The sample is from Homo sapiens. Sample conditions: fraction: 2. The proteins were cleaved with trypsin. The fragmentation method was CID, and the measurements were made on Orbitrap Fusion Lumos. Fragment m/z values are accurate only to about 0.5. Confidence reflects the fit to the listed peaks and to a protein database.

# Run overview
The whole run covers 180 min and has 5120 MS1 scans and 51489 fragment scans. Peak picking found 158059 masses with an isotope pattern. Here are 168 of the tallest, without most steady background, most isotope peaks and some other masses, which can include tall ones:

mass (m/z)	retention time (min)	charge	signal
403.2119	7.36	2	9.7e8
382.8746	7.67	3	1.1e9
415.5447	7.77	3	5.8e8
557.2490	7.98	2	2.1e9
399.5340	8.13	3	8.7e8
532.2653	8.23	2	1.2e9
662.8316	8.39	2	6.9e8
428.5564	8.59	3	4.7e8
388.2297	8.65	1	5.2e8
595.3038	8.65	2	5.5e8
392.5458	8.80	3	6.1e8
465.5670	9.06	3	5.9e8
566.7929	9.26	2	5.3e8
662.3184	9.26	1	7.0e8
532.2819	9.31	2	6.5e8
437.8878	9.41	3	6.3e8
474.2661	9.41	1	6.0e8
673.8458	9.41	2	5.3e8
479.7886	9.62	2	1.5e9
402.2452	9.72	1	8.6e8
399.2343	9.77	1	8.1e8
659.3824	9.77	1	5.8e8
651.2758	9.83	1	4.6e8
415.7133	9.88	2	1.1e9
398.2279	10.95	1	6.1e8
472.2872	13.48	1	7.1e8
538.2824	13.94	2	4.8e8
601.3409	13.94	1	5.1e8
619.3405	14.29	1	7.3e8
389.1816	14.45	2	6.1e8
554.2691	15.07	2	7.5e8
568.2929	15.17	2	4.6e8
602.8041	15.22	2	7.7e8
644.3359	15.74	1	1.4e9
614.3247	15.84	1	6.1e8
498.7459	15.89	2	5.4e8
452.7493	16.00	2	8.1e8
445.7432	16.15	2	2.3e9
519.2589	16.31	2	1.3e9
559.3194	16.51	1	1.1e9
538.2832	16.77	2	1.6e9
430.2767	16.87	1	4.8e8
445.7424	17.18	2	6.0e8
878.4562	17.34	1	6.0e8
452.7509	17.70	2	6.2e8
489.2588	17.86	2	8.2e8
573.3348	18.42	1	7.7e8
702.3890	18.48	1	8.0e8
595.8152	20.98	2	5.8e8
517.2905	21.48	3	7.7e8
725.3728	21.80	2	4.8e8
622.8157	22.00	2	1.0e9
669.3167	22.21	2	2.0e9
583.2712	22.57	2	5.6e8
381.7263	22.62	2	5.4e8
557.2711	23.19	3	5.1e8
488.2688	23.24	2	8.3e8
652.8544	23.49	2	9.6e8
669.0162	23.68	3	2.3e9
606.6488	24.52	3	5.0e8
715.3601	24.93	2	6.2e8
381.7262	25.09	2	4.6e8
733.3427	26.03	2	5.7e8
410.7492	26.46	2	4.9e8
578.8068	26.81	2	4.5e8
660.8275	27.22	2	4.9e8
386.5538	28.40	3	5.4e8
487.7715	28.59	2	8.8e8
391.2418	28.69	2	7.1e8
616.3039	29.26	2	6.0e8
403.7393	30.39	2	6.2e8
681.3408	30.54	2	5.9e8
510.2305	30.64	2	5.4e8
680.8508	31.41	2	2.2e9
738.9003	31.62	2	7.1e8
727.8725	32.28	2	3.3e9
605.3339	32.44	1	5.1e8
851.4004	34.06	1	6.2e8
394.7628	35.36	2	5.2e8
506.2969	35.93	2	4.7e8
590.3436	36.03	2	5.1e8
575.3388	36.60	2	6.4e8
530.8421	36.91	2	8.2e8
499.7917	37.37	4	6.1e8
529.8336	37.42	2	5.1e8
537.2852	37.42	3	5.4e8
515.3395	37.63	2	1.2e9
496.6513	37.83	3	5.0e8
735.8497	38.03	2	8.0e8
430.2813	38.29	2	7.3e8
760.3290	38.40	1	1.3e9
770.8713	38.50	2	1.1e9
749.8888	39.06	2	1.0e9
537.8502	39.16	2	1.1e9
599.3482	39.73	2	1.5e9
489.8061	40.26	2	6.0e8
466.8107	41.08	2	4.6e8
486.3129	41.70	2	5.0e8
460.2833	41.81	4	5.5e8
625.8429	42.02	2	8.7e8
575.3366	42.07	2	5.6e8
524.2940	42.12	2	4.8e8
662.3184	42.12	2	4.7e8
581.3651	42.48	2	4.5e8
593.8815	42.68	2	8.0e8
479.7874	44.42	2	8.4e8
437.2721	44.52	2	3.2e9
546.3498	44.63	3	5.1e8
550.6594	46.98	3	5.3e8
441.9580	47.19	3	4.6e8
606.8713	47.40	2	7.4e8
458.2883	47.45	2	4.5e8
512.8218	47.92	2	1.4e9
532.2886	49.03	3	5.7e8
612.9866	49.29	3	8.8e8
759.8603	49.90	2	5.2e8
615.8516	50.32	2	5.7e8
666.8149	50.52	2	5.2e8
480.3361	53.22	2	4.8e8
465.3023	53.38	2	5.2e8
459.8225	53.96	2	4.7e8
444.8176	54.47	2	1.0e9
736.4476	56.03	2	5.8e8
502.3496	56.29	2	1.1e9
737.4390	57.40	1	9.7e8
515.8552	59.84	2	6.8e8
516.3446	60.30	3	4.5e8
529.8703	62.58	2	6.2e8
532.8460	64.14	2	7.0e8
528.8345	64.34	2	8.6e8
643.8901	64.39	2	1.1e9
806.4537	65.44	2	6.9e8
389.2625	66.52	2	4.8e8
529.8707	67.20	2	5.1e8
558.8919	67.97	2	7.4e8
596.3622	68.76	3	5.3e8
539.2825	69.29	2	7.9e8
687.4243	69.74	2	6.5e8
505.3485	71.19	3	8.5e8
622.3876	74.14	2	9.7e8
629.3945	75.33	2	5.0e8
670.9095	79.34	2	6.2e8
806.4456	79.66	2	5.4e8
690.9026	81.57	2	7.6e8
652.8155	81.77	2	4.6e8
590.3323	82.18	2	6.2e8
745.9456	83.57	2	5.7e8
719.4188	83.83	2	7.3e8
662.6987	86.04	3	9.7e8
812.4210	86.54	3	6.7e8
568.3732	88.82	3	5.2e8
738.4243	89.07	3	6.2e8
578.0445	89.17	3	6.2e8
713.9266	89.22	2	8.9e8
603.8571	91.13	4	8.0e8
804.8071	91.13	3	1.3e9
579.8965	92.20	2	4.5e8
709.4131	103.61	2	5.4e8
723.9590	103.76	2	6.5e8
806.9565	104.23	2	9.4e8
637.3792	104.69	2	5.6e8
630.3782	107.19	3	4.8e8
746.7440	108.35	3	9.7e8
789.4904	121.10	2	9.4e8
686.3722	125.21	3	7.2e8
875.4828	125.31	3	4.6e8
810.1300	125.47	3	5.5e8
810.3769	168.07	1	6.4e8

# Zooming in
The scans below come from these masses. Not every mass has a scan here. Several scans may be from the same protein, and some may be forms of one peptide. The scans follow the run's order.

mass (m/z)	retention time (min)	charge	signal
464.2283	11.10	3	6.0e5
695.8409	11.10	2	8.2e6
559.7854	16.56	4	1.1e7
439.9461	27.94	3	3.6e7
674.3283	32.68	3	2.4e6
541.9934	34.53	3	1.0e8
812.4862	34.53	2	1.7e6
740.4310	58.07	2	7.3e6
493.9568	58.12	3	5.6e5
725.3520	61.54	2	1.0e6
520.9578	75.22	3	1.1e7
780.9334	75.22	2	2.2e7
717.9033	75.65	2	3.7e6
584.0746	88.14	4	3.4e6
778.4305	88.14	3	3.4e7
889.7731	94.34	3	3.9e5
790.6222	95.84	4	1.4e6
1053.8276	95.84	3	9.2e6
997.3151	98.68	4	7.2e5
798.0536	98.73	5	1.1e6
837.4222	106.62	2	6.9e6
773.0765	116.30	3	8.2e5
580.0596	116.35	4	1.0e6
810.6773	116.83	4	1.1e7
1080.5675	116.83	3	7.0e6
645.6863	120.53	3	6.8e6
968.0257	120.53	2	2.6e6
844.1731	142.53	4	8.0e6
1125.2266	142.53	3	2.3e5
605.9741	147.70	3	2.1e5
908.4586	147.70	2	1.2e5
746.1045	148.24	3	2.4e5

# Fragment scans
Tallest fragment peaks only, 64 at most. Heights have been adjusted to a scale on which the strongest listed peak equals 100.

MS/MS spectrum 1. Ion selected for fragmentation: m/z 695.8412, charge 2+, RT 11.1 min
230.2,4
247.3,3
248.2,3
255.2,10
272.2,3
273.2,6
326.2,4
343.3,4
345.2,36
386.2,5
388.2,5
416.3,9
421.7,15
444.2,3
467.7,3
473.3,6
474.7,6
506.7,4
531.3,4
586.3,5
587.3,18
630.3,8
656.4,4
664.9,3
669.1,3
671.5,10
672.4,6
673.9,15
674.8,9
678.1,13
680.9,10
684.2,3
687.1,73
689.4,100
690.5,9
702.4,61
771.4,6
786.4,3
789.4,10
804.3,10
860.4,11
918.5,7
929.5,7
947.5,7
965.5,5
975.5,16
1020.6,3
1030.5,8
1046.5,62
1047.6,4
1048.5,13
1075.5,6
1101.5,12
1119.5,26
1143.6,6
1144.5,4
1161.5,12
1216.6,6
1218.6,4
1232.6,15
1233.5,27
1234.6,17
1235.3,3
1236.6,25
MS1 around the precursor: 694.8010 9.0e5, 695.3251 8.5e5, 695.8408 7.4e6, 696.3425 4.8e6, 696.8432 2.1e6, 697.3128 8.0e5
What each peak is: y2 (272.2), y3 (343.3), y4 (444.2), y5 (531.3), y7 (689.4), y8 (804.3), y9 (918.5), y10 (975.5), y11 (1046.5), b1 (345.2), b2 (416.3), b3 (473.3), b4 (587.3), b5 (702.4), b6 (789.4), b7 (860.4), b8 (947.5), b9 (1048.5), b10 (1119.5), b11 (1216.6), y2-NH3 (255.2), y3-NH3 (326.2), y8-H2O (786.4), b5-H2O (684.2), b6-H2O (771.4), b8-H2O (929.5), b9-H2O (1030.5), b10-H2O (1101.5), a2 (388.2), a9 (1020.6), precursor-H2O²⁺ (687.1), y7 13C (690.5), y11 13C (1047.6)
Ranked matches:
1) [TMT6plex]-DAGNDSASTAPR (confidence 99%)
Protein: Oxidation resistance protein 1 (OXR1, Q8N573)

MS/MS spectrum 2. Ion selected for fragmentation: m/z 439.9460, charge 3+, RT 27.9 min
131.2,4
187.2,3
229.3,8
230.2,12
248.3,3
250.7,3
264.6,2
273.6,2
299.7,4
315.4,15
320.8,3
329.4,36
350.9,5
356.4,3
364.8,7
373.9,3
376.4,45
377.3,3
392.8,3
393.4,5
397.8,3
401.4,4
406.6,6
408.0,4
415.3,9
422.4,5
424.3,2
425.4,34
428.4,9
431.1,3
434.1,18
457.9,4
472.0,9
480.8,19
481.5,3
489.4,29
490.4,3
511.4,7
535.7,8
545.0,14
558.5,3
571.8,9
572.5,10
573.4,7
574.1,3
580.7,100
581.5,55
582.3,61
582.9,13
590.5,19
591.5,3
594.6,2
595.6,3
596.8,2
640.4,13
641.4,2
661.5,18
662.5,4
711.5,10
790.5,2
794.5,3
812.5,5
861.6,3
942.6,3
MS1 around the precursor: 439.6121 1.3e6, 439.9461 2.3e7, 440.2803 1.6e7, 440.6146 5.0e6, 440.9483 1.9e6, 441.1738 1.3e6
What each peak is: y1 (376.4), y2 (489.4), y3 (590.5), y4 (661.5), y5 (790.5), y6 (861.6), b4²⁺ (329.4), b5²⁺ (364.8), b6²⁺ (415.3), b7 (942.6), b7²⁺ (472.0), y3-H2O (572.5), b3-NH3 (511.4), b4-NH3 (640.4), b5-NH3 (711.5), precursor-H2O³⁺ (434.1), y1 13C (377.3), y2 13C (490.4), y3 13C (591.5), b4-NH3 13C (641.4), y4 13C (662.5)
Ranked matches:
1) [TMT6plex]-ARAEATLK[TMT6plex] (confidence 99%)
Protein: Eukaryotic translation initiation factor 5B (EIF5B, O60841)

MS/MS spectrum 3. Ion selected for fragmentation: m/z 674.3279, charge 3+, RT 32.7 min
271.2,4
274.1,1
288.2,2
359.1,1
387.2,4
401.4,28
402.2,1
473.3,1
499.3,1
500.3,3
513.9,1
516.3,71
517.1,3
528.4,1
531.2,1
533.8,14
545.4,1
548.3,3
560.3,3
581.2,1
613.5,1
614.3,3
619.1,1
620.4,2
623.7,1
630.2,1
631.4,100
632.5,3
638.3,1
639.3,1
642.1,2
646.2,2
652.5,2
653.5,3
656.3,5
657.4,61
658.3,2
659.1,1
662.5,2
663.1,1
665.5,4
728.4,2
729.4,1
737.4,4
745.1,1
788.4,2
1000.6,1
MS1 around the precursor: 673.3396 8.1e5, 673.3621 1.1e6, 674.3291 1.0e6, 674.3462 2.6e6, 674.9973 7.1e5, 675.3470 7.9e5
What each peak is: y3 (548.3)
Ranked matches:
1) [TMT6plex]-AETPTAAEDDNEGDK[TMT6plex] (confidence 55%)
Protein: Eukaryotic translation initiation factor 5B (EIF5B, O60841), if the peptide is right

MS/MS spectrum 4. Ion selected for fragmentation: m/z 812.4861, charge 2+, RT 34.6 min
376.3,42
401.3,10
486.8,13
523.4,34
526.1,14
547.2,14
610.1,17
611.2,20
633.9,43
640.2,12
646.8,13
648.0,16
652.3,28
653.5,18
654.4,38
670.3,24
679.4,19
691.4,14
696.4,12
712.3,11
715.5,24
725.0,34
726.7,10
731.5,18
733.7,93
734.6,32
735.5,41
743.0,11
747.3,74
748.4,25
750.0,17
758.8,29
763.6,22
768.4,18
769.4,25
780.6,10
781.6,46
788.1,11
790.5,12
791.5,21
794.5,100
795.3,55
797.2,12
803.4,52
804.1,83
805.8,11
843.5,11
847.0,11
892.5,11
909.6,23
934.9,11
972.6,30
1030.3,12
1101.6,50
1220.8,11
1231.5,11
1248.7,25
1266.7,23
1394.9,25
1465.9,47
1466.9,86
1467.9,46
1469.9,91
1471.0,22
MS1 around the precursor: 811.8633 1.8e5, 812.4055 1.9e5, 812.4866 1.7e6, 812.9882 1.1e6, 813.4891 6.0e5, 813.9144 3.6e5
What each peak is: y1 (376.3), y2 (523.4), y3 (652.3), y4 (781.6), y5 (909.6), y6 (1266.7), y6²⁺ (633.9), b2 (715.5), b3 (843.5), b4 (972.6), b4²⁺ (486.8), b5 (1101.6), b6 (1248.7), y5-NH3 (892.5), a6 (1220.8), precursor-H2O²⁺ (803.4)
Ranked matches:
1) [TMT6plex]-QK[TMT6plex]QEEFK[TMT6plex] (confidence 99%)
Protein: Eukaryotic translation initiation factor 5B (EIF5B, O60841)

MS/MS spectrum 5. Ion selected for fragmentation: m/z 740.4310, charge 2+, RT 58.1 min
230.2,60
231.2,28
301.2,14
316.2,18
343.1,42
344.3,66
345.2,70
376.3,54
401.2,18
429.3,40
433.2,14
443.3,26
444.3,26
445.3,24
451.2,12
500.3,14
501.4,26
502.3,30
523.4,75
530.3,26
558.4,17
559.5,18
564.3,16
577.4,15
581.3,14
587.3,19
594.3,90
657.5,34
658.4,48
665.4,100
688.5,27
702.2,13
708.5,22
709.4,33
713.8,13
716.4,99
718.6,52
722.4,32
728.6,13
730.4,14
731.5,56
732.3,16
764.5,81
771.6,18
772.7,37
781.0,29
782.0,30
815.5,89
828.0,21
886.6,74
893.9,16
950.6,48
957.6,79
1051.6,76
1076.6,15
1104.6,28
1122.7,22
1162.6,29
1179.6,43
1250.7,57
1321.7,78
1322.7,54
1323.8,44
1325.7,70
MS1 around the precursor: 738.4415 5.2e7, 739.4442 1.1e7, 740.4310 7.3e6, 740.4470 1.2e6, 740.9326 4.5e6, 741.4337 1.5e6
What each peak is: y1 (376.3), y2 (523.4), y3 (594.3), y4 (665.4), y5 (764.5), y7 (950.6), y8 (1051.6), y9 (1179.6), b1 (301.2), b2 (429.3), b3 (530.3), b4 (587.3), b5 (716.4), b6 (815.5), b7 (886.6), b8 (957.6), b9 (1104.6), y3-NH3 (577.4), a2 (401.2), a3 (502.3), precursor-H2O²⁺ (731.5)
Ranked matches:
1) [TMT6plex]-AQTGEVAAFK[TMT6plex] (confidence 99%)
Protein: Disco-interacting protein 2 homolog A (DIP2A, Q14689)

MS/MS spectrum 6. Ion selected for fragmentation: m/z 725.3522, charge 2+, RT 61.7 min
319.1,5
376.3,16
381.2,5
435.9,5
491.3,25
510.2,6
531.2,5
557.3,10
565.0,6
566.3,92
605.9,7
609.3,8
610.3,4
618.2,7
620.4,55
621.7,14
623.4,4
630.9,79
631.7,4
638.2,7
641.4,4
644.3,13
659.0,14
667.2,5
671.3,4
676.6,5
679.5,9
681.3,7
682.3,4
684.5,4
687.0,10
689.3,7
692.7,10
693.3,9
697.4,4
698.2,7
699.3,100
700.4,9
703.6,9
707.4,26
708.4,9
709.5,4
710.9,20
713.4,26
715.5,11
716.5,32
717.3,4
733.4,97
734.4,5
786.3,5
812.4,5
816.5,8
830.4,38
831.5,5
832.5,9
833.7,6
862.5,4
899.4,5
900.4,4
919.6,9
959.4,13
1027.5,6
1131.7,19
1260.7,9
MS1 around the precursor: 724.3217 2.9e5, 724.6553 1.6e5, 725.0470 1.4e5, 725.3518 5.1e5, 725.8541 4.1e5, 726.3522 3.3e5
What each peak is: y1 (376.3), y2 (491.3), y3 (620.4), y4 (733.4), y5 (832.5), y6 (919.6), y8 (1131.7), y8²⁺ (566.3), y9 (1260.7), y9²⁺ (630.9), b2 (319.1), b4 (531.2), b5 (618.2), b7 (830.4), b8 (959.4), y4-H2O (715.5), y8-H2O²⁺ (557.3), b6-H2O (699.3), b7-H2O (812.4), a6 (689.3), precursor-H2O²⁺ (716.5), b6-H2O 13C (700.4), y4 13C (734.4), b7 13C (831.5), y5 13C (833.7)
Ranked matches:
1) [Acetyl]-M[Oxidation]EPDSVIEDK[TMT6plex] (confidence 99%)
Protein: F-box/WD repeat-containing protein 11 (FBXW11, Q9UKB1)

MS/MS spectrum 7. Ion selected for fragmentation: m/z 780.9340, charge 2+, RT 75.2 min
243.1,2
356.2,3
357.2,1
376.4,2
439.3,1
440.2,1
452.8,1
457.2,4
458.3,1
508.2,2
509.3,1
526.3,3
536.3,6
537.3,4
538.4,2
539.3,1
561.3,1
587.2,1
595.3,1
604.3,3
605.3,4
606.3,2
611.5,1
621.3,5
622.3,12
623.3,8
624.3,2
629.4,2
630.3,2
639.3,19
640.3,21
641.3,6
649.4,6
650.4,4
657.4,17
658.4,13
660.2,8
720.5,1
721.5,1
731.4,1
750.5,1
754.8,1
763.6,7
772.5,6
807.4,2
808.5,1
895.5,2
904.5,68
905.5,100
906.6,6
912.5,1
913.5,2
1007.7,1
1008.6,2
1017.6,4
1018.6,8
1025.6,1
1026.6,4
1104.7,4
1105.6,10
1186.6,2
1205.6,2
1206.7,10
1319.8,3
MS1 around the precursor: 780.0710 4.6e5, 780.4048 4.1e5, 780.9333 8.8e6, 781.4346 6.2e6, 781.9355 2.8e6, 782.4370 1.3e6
What each peak is: y2 (536.3), y3 (649.4), y4 (720.5), y6 (904.5), y7 (1017.6), y8 (1104.7), y9 (1205.6), y10²⁺ (660.2), b2 (243.1), b3 (356.2), b4 (457.2), b6 (657.4), b9 (912.5), b10 (1025.6), b4-NH3 (440.2), b5-H2O (526.3), b6-H2O (639.3), b6-NH3 (640.3), b9-NH3 (895.5), b10-NH3 (1008.6), a6 (629.4), b4 13C (458.3), b6-NH3 13C (641.3)
Ranked matches:
1) NQLTSLPSAIC[Carbamidomethyl]K[TMT6plex] (confidence 99%)
Protein: Protein flightless-1 homolog (FLII, Q13045)

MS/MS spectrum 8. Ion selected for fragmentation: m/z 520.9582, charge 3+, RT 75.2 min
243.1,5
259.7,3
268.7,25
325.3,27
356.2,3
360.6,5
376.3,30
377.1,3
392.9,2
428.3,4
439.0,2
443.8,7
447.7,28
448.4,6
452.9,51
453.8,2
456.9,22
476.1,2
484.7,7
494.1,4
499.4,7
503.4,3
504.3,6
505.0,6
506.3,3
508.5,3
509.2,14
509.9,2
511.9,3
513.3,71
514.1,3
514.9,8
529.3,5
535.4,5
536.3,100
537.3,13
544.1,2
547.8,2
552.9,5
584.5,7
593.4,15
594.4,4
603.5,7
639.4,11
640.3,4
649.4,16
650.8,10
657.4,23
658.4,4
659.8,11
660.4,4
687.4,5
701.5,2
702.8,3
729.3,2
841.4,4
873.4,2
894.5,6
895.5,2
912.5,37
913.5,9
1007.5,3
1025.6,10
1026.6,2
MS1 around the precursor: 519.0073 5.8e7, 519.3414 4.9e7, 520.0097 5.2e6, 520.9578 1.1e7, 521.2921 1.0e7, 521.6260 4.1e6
The same neutral mass as scan 7, at another charge and at about the same time. The peaks in common include scan 7's b2, b3, b6, b9, b10, y2, y3 and y10²⁺.
What each peak is: y1 (376.3), y2 (536.3), y2²⁺ (268.7), y3 (649.4), y3²⁺ (325.3), y6²⁺ (452.9), y7²⁺ (509.2), y8²⁺ (552.9), y9²⁺ (603.5), y10²⁺ (659.8), b2 (243.1), b3 (356.2), b6 (657.4), b8 (841.4), b9 (912.5), b9²⁺ (456.9), b10 (1025.6), b10²⁺ (513.3), b11²⁺ (593.4), y10-H2O²⁺ (650.8), b6-H2O (639.4), b9-H2O (894.5), b9-H2O²⁺ (447.7), b10-H2O (1007.5), y2 13C (537.3), b6 13C (658.4), b9 13C (913.5), b10 13C (1026.6)
Ranked matches:
1) NQLTSLPSAIC[Carbamidomethyl]K[TMT6plex] (confidence 99%)
Protein: Protein flightless-1 homolog (FLII, Q13045)

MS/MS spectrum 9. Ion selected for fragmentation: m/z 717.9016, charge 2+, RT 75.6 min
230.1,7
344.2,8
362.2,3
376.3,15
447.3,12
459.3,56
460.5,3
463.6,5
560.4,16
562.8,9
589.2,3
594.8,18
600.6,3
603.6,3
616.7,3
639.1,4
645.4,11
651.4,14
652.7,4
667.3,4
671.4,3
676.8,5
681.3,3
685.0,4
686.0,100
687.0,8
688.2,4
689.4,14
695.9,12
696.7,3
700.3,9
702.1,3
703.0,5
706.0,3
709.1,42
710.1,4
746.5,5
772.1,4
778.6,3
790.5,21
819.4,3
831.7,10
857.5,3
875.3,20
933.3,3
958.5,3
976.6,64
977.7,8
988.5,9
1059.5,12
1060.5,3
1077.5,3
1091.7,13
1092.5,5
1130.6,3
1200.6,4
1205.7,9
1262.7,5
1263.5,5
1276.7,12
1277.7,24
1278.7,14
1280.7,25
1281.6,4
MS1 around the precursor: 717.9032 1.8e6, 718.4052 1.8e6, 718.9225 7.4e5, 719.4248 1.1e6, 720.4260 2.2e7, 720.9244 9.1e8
What each peak is: y1 (376.3), y2 (447.3), y3 (560.4), y4 (689.4), y5 (790.5), y6 (976.6), y7 (1091.7), b1 (344.2), b2 (459.3), b3 (645.4), b4 (746.5), b5 (875.3), b6 (988.5), b7 (1059.5), y4-H2O (671.4), y6-H2O (958.5), b5-H2O (857.5), precursor-H2O²⁺ (709.1), b2 13C (460.5), y6 13C (977.7), b7 13C (1060.5), y7 13C (1092.5)
Ranked matches:
1) [TMT6plex]-NDWTELAK[TMT6plex] (confidence 99%)
Protein: Dihydropyrimidine dehydrogenase [NADP(+)] (DPYD, Q12882)

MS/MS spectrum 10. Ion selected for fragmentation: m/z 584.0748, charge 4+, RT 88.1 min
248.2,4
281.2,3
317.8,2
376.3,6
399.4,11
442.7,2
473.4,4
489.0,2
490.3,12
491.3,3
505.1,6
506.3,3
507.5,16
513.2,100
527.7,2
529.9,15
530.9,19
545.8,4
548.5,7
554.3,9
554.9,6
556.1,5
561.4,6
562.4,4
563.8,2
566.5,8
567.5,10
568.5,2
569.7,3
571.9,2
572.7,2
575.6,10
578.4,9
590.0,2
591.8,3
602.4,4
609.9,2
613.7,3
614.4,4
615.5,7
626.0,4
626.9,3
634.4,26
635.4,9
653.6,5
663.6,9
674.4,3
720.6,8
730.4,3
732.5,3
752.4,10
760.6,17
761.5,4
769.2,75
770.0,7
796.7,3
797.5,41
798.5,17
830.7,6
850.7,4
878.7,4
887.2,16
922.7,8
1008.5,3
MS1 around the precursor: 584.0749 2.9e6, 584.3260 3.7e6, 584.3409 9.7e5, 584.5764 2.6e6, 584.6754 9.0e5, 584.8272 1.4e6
What each peak is: y1 (376.3), y2 (490.3), y3 (561.4), y4 (674.4), y9²⁺ (554.3), y10²⁺ (590.0), y11²⁺ (663.6), y12²⁺ (720.6), y13²⁺ (769.2), y13³⁺ (513.2), y14²⁺ (850.7), y14³⁺ (567.5), b3 (634.4), b4 (797.5), b4²⁺ (399.4), b6 (1008.5), b7²⁺ (578.4), b14²⁺ (887.2), b15²⁺ (922.7), y2 13C (491.3), b3 13C (635.4)
Ranked matches:
1) [TMT6plex]-LYQYPNFAGPHAALANK[TMT6plex] (confidence 99%)
Protein: Eukaryotic translation initiation factor 2A (EIF2A, Q9BY44)

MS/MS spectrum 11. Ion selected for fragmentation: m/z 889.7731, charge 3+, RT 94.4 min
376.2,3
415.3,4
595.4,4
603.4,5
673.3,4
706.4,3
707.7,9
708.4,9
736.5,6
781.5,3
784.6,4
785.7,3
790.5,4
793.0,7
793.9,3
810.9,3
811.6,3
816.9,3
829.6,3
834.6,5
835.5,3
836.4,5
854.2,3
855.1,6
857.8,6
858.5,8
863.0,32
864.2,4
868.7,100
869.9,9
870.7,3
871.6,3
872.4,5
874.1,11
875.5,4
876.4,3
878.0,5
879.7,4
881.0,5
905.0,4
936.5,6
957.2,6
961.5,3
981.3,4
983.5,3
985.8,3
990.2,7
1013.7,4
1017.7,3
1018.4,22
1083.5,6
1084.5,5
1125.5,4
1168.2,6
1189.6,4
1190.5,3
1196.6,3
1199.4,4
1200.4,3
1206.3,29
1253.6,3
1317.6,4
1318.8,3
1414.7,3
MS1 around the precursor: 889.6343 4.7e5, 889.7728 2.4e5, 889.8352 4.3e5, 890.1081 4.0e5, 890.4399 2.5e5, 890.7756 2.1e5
What each peak is: y6 (706.4), y8 (936.5), y9 (1083.5), y11 (1317.6), y12 (1414.7), y12²⁺ (707.7), y13²⁺ (736.5), b5 (673.3), b6 (836.4), b7 (983.5), b9 (1196.6), b10 (1253.6), b13²⁺ (793.0), y9 13C (1084.5), y11 13C (1318.8)
Ranked matches:
1) [TMT6plex]-GSEGLYM[Oxidation]VNGPPHFTESTVFPR (confidence 99%)
Protein: Eukaryotic translation initiation factor 2A (EIF2A, Q9BY44)

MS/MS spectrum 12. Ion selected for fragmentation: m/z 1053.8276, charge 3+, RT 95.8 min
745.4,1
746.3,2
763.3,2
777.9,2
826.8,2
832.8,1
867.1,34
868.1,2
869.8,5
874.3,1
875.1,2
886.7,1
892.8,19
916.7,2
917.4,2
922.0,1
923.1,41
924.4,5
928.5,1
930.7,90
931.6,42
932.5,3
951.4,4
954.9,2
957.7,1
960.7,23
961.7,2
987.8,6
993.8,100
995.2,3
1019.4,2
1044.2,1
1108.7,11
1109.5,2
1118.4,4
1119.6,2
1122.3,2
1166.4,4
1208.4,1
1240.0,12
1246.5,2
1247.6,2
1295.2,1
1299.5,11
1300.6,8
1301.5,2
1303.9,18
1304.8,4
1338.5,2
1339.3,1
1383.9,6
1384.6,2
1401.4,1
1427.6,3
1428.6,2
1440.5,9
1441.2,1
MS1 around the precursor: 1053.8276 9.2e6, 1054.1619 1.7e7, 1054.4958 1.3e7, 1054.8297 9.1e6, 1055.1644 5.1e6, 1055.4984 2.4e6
What each peak is: y10 (1299.5), y11 (1427.6), y12²⁺ (892.8), b7 (917.4), b12²⁺ (867.1), b13²⁺ (930.7), b16²⁺ (1108.7), b17²⁺ (1166.4), b18²⁺ (1240.0), b19²⁺ (1303.9), b20²⁺ (1383.9), b21²⁺ (1440.5), y10 13C (1300.6), y11 13C (1428.6)
Ranked matches:
1) [TMT6plex]-EGEEATAEAEEK[TMT6plex]QPEEDFQC[Carbamidomethyl]IVY (confidence 99%)
Protein: Protein flightless-1 homolog (FLII, Q13045)

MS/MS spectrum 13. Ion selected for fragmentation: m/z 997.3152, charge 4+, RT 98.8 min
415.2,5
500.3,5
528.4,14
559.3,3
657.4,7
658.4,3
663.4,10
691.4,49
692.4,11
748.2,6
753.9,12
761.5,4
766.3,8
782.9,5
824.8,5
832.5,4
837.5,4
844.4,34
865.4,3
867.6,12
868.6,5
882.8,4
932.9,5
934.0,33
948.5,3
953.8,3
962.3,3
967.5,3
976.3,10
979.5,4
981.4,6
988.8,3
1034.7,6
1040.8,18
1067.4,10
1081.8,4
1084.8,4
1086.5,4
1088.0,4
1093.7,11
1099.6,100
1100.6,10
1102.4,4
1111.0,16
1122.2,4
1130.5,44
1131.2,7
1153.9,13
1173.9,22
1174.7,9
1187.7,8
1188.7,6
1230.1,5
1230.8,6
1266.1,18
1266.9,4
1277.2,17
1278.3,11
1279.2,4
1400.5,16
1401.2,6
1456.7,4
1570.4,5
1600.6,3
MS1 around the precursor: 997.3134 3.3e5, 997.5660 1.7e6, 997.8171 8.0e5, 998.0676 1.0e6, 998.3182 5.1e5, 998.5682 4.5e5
What each peak is: y4 (657.4), y6 (867.6), y17²⁺ (1081.8), y18²⁺ (1130.5), y18³⁺ (753.9), y19²⁺ (1173.9), y21²⁺ (1266.1), y21³⁺ (844.4), y24²⁺ (1400.5), y24³⁺ (934.0), y29³⁺ (1099.6), y30³⁺ (1153.9), b2 (415.2), b3 (528.4), b4 (691.4), b8 (1086.5), b9 (1187.7), b12 (1456.7), b27³⁺ (1040.8), b29³⁺ (1111.0), a3 (500.3), y8²⁺ or a4 (663.4), y4 13C (658.4), b4 13C (692.4), y6 13C (868.6), b9 13C (1188.7)
Ranked matches:
1) [TMT6plex]-ANLYPPSNTPGDALSPGGGLRPNGQTK[TMT6plex]PLPALK[TMT6plex] (confidence 99%)
Protein: Egl nine homolog 1 (EGLN1, Q9GZT9)

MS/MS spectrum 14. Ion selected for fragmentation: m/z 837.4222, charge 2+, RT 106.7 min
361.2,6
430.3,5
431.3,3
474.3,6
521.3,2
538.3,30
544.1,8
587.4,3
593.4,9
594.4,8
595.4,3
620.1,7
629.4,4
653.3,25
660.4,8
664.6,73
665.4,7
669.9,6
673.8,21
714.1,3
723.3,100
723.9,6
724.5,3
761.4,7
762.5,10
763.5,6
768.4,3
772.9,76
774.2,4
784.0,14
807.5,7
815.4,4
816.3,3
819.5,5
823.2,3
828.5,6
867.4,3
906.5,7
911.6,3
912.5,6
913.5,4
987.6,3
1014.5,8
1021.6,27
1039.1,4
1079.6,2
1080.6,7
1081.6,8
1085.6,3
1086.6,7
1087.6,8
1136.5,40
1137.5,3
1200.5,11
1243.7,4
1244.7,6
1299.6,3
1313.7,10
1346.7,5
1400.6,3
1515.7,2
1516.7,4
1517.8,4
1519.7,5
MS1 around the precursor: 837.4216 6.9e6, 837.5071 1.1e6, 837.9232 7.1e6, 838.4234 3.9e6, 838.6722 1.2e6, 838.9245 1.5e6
What each peak is: -
Ranked matches: none found

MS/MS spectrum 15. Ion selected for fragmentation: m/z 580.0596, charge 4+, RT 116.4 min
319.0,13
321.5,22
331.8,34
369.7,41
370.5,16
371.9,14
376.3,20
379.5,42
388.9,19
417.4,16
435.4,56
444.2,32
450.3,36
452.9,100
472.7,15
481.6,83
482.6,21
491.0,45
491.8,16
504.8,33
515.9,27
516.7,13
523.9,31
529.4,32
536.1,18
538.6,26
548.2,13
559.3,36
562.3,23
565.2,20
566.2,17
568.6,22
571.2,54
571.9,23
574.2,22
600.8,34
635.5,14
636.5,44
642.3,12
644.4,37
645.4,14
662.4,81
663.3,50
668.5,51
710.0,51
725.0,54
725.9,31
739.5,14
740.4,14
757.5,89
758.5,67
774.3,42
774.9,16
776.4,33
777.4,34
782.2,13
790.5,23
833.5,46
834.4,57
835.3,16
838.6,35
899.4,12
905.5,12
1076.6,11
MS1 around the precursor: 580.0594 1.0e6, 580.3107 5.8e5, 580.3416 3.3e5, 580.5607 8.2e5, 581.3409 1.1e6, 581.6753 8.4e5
What each peak is: y1 (376.3), y8²⁺ (600.8), y9²⁺ (636.5), y10²⁺ (710.0), y11²⁺ (774.3), y12²⁺ (838.6), b3 (529.4), b4 (642.3), b6 (899.4), b10²⁺ (668.5), b11²⁺ (725.0), b12²⁺ (790.5), b8²⁺ or y12³⁺ (559.3)
Ranked matches:
1) [TMT6plex]-GNQLQEFAAM[Oxidation]LMPHQK[TMT6plex] (confidence 99%)
Protein: COP9 signalosome complex subunit 4 (COPS4, Q9BT78)

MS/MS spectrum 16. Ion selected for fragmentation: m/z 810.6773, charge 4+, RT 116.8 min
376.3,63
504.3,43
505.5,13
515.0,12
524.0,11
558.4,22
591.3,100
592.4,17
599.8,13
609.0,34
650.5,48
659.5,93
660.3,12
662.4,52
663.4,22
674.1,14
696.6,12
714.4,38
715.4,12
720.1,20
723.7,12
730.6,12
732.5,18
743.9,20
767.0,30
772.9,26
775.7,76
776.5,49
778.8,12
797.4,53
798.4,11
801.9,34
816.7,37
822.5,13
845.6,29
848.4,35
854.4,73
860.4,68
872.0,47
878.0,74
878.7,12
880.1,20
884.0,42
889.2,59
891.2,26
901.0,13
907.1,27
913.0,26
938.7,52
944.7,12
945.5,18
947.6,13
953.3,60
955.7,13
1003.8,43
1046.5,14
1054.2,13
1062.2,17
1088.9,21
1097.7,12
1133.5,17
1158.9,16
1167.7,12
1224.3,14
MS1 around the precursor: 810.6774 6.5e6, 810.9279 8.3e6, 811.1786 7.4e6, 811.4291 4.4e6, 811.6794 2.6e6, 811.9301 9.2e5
What each peak is: y1 (376.3), y2 (504.3), y3 (591.3), y4 (662.4), y11²⁺ (674.1), y12²⁺ (730.6), y14²⁺ (845.6), y15²⁺ (889.2), y16²⁺ (953.3), y17²⁺ (1003.8), y18²⁺ (1054.2), b6 (945.5), b7 (1046.5), b8 (1133.5), b14²⁺ (891.2), b15²⁺ (947.6), b17²⁺ (1062.2), y15-H2O²⁺ (880.1), b20-H2O²⁺ (1167.7), b21-H2O²⁺ (1224.3), y8²⁺ or b7²⁺ (524.0), b18²⁺ or y19²⁺ (1097.7), y2 13C (505.5), y3 13C (592.4), y4 13C (663.4)
Ranked matches:
1) [TMT6plex]-EQLDTETSTTQSETIQTAASLLASQK[TMT6plex] (confidence 99%)
Protein: Poly(A) polymerase alpha (PAPOLA, P51003)

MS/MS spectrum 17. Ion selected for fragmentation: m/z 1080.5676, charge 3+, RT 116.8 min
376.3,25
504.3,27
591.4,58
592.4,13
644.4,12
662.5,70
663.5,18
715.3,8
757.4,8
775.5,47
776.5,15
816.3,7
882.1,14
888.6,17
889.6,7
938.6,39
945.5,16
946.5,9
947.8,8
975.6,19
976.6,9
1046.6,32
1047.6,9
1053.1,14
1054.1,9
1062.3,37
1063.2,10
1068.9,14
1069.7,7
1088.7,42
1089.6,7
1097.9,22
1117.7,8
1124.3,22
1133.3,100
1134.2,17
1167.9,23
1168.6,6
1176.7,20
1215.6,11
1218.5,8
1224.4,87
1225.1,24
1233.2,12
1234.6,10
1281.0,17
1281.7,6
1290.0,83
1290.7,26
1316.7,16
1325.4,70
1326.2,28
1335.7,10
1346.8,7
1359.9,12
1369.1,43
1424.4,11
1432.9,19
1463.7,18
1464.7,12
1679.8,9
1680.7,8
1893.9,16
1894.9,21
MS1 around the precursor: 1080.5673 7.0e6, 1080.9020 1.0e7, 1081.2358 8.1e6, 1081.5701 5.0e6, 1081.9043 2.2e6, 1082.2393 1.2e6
The same neutral mass as scan 16, in a different charge state and at about the same time. Shared peaks include that scan's b6, b15²⁺, b17²⁺, y1, y2, y3 and y4.
What each peak is: y1 (376.3), y2 (504.3), y3 (591.4), y4 (662.5), y5 (775.5), y6 (888.6), y7 (975.6), y9 (1117.7), y11 (1346.8), b4 (715.3), b5 (816.3), b6 (945.5), b9 (1234.6), b10 (1335.7), b11 (1463.7), b13 (1679.8), b15 (1893.9), b15²⁺ (947.8), b17²⁺ (1062.3), b19²⁺ (1133.3), b20²⁺ (1176.7), b21²⁺ (1233.2), b22²⁺ (1290.0), b23²⁺ (1325.4), b24²⁺ (1369.1), b25²⁺ (1432.9), y4-H2O (644.4), y5-H2O (757.4), b14-H2O²⁺ (882.1), b15-H2O²⁺ (938.6), b17-H2O²⁺ (1053.1), b19-H2O²⁺ (1124.3), b21-H2O²⁺ (1224.4), b22-H2O²⁺ (1281.0), b24-H2O²⁺ (1359.9), b7 or y8 (1046.6), b18-H2O²⁺ or y19-H2O²⁺ (1088.7), y19²⁺ or b18²⁺ (1097.9), y3 13C (592.4), y4 13C (663.5), y5 13C (776.5), y6 13C (889.6), b6 13C (946.5), y7 13C (976.6), b11 13C (1464.7), b13 13C (1680.7), b15 13C (1894.9)
Ranked matches:
1) [TMT6plex]-EQLDTETSTTQSETIQTAASLLASQK[TMT6plex] (confidence 99%)
Protein: Poly(A) polymerase alpha (PAPOLA, P51003)

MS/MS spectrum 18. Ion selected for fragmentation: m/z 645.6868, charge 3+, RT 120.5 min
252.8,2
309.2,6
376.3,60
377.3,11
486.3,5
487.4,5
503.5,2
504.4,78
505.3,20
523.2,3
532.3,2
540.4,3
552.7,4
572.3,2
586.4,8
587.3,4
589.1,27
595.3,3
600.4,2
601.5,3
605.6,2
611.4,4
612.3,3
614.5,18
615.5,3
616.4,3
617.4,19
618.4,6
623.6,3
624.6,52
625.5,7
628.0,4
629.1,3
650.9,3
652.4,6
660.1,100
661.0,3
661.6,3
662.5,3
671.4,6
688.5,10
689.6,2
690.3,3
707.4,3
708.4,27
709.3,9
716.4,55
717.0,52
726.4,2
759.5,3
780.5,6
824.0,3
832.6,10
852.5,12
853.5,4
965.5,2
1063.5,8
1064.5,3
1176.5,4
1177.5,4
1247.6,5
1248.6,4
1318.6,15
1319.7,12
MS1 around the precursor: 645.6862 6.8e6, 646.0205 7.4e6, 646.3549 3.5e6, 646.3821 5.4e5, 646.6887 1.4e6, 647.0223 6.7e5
What each peak is: y1 (376.3), y2 (504.4), y2²⁺ (252.8), y3 (617.4), y4 (688.5), y5 (759.5), y9²⁺ (614.5), y12²⁺ (832.6), b5 (595.3), b6 (708.4), b9 (1063.5), b9²⁺ (532.3), b10 (1176.5), b10²⁺ (589.1), b11 (1247.6), b11²⁺ (624.6), b12 (1318.6), b12²⁺ (660.1), b13²⁺ (716.4), b14²⁺ (780.5), y2-H2O (486.3), y3-NH3 (600.4), b6-H2O (690.3), b9-H2O²⁺ (523.2), b13-H2O²⁺ (707.4), y1 13C (377.3), y2 13C (505.3), y3 13C (618.4), y4 13C (689.6), b6 13C (709.3), b9 13C (1064.5), b10 13C (1177.5), b11 13C (1248.6), b12 13C (1319.7)
Ranked matches:
1) TGLC[Carbamidomethyl]YLPEELAALQK[TMT6plex] (confidence 99%)
Protein: Protein flightless-1 homolog (FLII, Q13045)

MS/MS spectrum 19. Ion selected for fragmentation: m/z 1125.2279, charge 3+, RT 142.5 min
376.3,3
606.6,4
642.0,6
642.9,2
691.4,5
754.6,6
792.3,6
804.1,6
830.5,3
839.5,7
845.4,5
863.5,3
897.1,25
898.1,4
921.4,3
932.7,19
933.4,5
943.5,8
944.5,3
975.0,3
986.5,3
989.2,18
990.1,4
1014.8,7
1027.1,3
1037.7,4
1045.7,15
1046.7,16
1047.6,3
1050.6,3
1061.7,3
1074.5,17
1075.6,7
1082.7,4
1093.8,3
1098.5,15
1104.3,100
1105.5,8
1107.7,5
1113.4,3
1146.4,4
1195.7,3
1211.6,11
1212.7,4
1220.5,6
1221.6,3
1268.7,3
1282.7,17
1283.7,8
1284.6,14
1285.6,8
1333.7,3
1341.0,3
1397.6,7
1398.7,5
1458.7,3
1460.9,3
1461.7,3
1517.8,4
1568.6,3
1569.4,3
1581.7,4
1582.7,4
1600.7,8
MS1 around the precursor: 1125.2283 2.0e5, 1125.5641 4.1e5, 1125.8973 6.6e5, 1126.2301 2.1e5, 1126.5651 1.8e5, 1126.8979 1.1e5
What each peak is: y5 (691.4), y8 (1113.4), y10 (1284.6), y11 (1397.6), y13 (1581.7), y18²⁺ (1046.7), b6 (943.5), b7 (1074.5), b8 (1211.6), b9 (1282.7), b9²⁺ (642.0), b12²⁺ (804.1), b13²⁺ (839.5), b14²⁺ (897.1), b15²⁺ (932.7), b16²⁺ (989.2), b17²⁺ (1045.7), b21²⁺ (1268.7), b6 13C (944.5), b7 13C (1075.6), b8 13C (1212.7), b9 13C (1283.7), y10 13C (1285.6), y11 13C (1398.7), y13 13C (1582.7)
Ranked matches:
1) [TMT6plex]-LLEMNLMHAPQVADAILGNQM[Oxidation]FTHYDR (confidence 99%)
Protein: Clathrin heavy chain 1 (CLTC, Q00610)

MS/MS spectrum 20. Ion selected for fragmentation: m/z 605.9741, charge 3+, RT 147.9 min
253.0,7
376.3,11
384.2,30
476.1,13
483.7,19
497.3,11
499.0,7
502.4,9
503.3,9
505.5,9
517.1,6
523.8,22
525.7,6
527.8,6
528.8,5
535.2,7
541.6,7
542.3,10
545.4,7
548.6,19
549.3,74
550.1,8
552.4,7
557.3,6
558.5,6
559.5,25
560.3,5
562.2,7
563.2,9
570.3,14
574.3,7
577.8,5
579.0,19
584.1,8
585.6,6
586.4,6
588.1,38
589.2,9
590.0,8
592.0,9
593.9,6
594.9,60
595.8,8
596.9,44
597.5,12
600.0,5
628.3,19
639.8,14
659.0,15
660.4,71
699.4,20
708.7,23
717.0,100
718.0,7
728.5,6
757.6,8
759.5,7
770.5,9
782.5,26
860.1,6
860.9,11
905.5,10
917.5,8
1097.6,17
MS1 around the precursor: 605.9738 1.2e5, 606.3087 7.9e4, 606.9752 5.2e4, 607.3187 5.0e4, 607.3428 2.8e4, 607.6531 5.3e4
What each peak is: y2 (253.0), y3 (384.2), y4 (497.3), y5 (628.3), y6 (699.4), y8 (917.5), y10²⁺ (588.1), y12²⁺ (708.7), b8²⁺ (559.5), b9²⁺ (594.9), b10²⁺ (660.4), b11²⁺ (717.0), b12²⁺ (782.5), y10-H2O²⁺ (579.0), y9²⁺ or b7²⁺ (523.8), b5 or y7 (770.5)
Ranked matches:
1) [TMT6plex]-GNQLQEFAAMLMPH (confidence 99%)
Protein: COP9 signalosome complex subunit 4 (COPS4, Q9BT78)

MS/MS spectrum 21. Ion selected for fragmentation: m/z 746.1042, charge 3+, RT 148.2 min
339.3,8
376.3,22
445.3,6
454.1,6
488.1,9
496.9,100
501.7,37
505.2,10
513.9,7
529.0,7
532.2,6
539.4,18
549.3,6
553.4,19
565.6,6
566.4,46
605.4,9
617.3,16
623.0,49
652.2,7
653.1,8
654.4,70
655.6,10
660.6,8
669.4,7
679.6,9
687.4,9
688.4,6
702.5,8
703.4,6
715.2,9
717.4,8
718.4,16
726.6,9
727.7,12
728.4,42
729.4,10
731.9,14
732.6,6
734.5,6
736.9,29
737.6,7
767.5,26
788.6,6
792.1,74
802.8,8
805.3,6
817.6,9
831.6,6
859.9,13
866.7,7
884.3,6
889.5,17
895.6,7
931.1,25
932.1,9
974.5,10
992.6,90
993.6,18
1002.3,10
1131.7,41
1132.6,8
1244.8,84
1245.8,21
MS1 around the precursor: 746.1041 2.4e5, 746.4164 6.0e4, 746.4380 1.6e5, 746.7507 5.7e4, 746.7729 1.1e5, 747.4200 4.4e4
What each peak is: y1 (376.3), y2 (539.4), y3 (654.4), y4 (767.5), y5 (895.6), y6 (992.6), y6²⁺ (496.9), y7²⁺ (553.4), b5 (669.4), b7 (889.5), b8²⁺ (501.7), b9 (1131.7), b9²⁺ (566.4), b10 (1244.8), b10²⁺ (623.0), b13²⁺ (792.1), b15²⁺ (931.1), y6-H2O (974.5), b12-H2O²⁺ or b6 (726.6), y3 13C (655.6), y6 13C (993.6), b9 13C (1132.6), b10 13C (1245.8)
Ranked matches:
1) [TMT6plex]-VGLGLGYLELPQIN[Deamidated]YK[TMT6plex] (confidence 99%)
Protein: Protein flightless-1 homolog (FLII, Q13045)

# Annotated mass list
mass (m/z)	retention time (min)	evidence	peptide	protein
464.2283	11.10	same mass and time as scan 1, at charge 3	[TMT6plex]-DAGNDSASTAPR	OXR1
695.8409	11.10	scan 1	[TMT6plex]-DAGNDSASTAPR	OXR1
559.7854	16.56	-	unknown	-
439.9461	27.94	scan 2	[TMT6plex]-ARAEATLK[TMT6plex]	EIF5B
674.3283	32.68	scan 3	[TMT6plex]-AETPTAAEDDNEGDK[TMT6plex] (uncertain)	EIF5B, if the peptide is right
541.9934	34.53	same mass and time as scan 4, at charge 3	[TMT6plex]-QK[TMT6plex]QEEFK[TMT6plex]	EIF5B
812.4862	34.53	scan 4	[TMT6plex]-QK[TMT6plex]QEEFK[TMT6plex]	EIF5B
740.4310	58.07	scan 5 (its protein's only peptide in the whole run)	[TMT6plex]-AQTGEVAAFK[TMT6plex]	DIP2A (rests on one peptide)
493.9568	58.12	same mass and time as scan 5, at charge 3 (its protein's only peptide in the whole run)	[TMT6plex]-AQTGEVAAFK[TMT6plex]	DIP2A (rests on one peptide)
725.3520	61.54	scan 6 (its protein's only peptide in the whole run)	[Acetyl]-M[Oxidation]EPDSVIEDK[TMT6plex]	FBXW11 (rests on one peptide)
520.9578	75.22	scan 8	NQLTSLPSAIC[Carbamidomethyl]K[TMT6plex]	FLII
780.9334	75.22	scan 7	NQLTSLPSAIC[Carbamidomethyl]K[TMT6plex]	FLII
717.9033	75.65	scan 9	[TMT6plex]-NDWTELAK[TMT6plex]	DPYD
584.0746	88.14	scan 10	[TMT6plex]-LYQYPNFAGPHAALANK[TMT6plex]	EIF2A
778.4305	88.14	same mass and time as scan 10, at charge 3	[TMT6plex]-LYQYPNFAGPHAALANK[TMT6plex]	EIF2A
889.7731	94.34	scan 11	[TMT6plex]-GSEGLYM[Oxidation]VNGPPHFTESTVFPR	EIF2A
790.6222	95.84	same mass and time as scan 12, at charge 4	[TMT6plex]-EGEEATAEAEEK[TMT6plex]QPEEDFQC[Carbamidomethyl]IVY	FLII
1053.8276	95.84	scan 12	[TMT6plex]-EGEEATAEAEEK[TMT6plex]QPEEDFQC[Carbamidomethyl]IVY	FLII
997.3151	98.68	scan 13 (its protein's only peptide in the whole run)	[TMT6plex]-ANLYPPSNTPGDALSPGGGLRPNGQTK[TMT6plex]PLPALK[TMT6plex]	EGLN1 (rests on one peptide)
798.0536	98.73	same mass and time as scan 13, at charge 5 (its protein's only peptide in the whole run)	[TMT6plex]-ANLYPPSNTPGDALSPGGGLRPNGQTK[TMT6plex]PLPALK[TMT6plex]	EGLN1 (rests on one peptide)
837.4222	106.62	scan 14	unknown	-
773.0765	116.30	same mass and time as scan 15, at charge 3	[TMT6plex]-GNQLQEFAAM[Oxidation]LMPHQK[TMT6plex]	COPS4
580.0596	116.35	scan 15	[TMT6plex]-GNQLQEFAAM[Oxidation]LMPHQK[TMT6plex]	COPS4
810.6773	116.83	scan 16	[TMT6plex]-EQLDTETSTTQSETIQTAASLLASQK[TMT6plex]	PAPOLA
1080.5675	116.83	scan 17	[TMT6plex]-EQLDTETSTTQSETIQTAASLLASQK[TMT6plex]	PAPOLA
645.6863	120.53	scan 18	TGLC[Carbamidomethyl]YLPEELAALQK[TMT6plex]	FLII
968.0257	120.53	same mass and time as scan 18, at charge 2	TGLC[Carbamidomethyl]YLPEELAALQK[TMT6plex]	FLII
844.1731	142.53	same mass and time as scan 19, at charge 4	[TMT6plex]-LLEMNLMHAPQVADAILGNQM[Oxidation]FTHYDR	CLTC
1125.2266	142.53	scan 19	[TMT6plex]-LLEMNLMHAPQVADAILGNQM[Oxidation]FTHYDR	CLTC
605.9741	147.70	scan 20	[TMT6plex]-GNQLQEFAAMLMPH	COPS4
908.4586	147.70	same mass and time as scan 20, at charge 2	[TMT6plex]-GNQLQEFAAMLMPH	COPS4
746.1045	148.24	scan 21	[TMT6plex]-VGLGLGYLELPQIN[Deamidated]YK[TMT6plex]	FLII

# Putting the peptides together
- Scans 2 and 4: 2 peptides of Eukaryotic translation initiation factor 5B (EIF5B, O60841). These scans cover residues 417-424 and 1079-1085 of its 1220 residues. Scan 3 may belong here too.
- Scans 7, 8, 12, 18 and 21: 4 peptides of Protein flightless-1 homolog (FLII, Q13045). These scans cover residues 43-57, 279-290, 731-746 and 963-985 of its 1269 residues.
- Scans 10 and 11: 2 peptides of Eukaryotic translation initiation factor 2A (EIF2A, Q9BY44). These scans cover residues 12-33 and 200-216 of its 585 residues.
- Scans 15 and 20: 2 peptides of COP9 signalosome complex subunit 4 (COPS4, Q9BT78). These scans cover residues 275-290 of its 406 residues.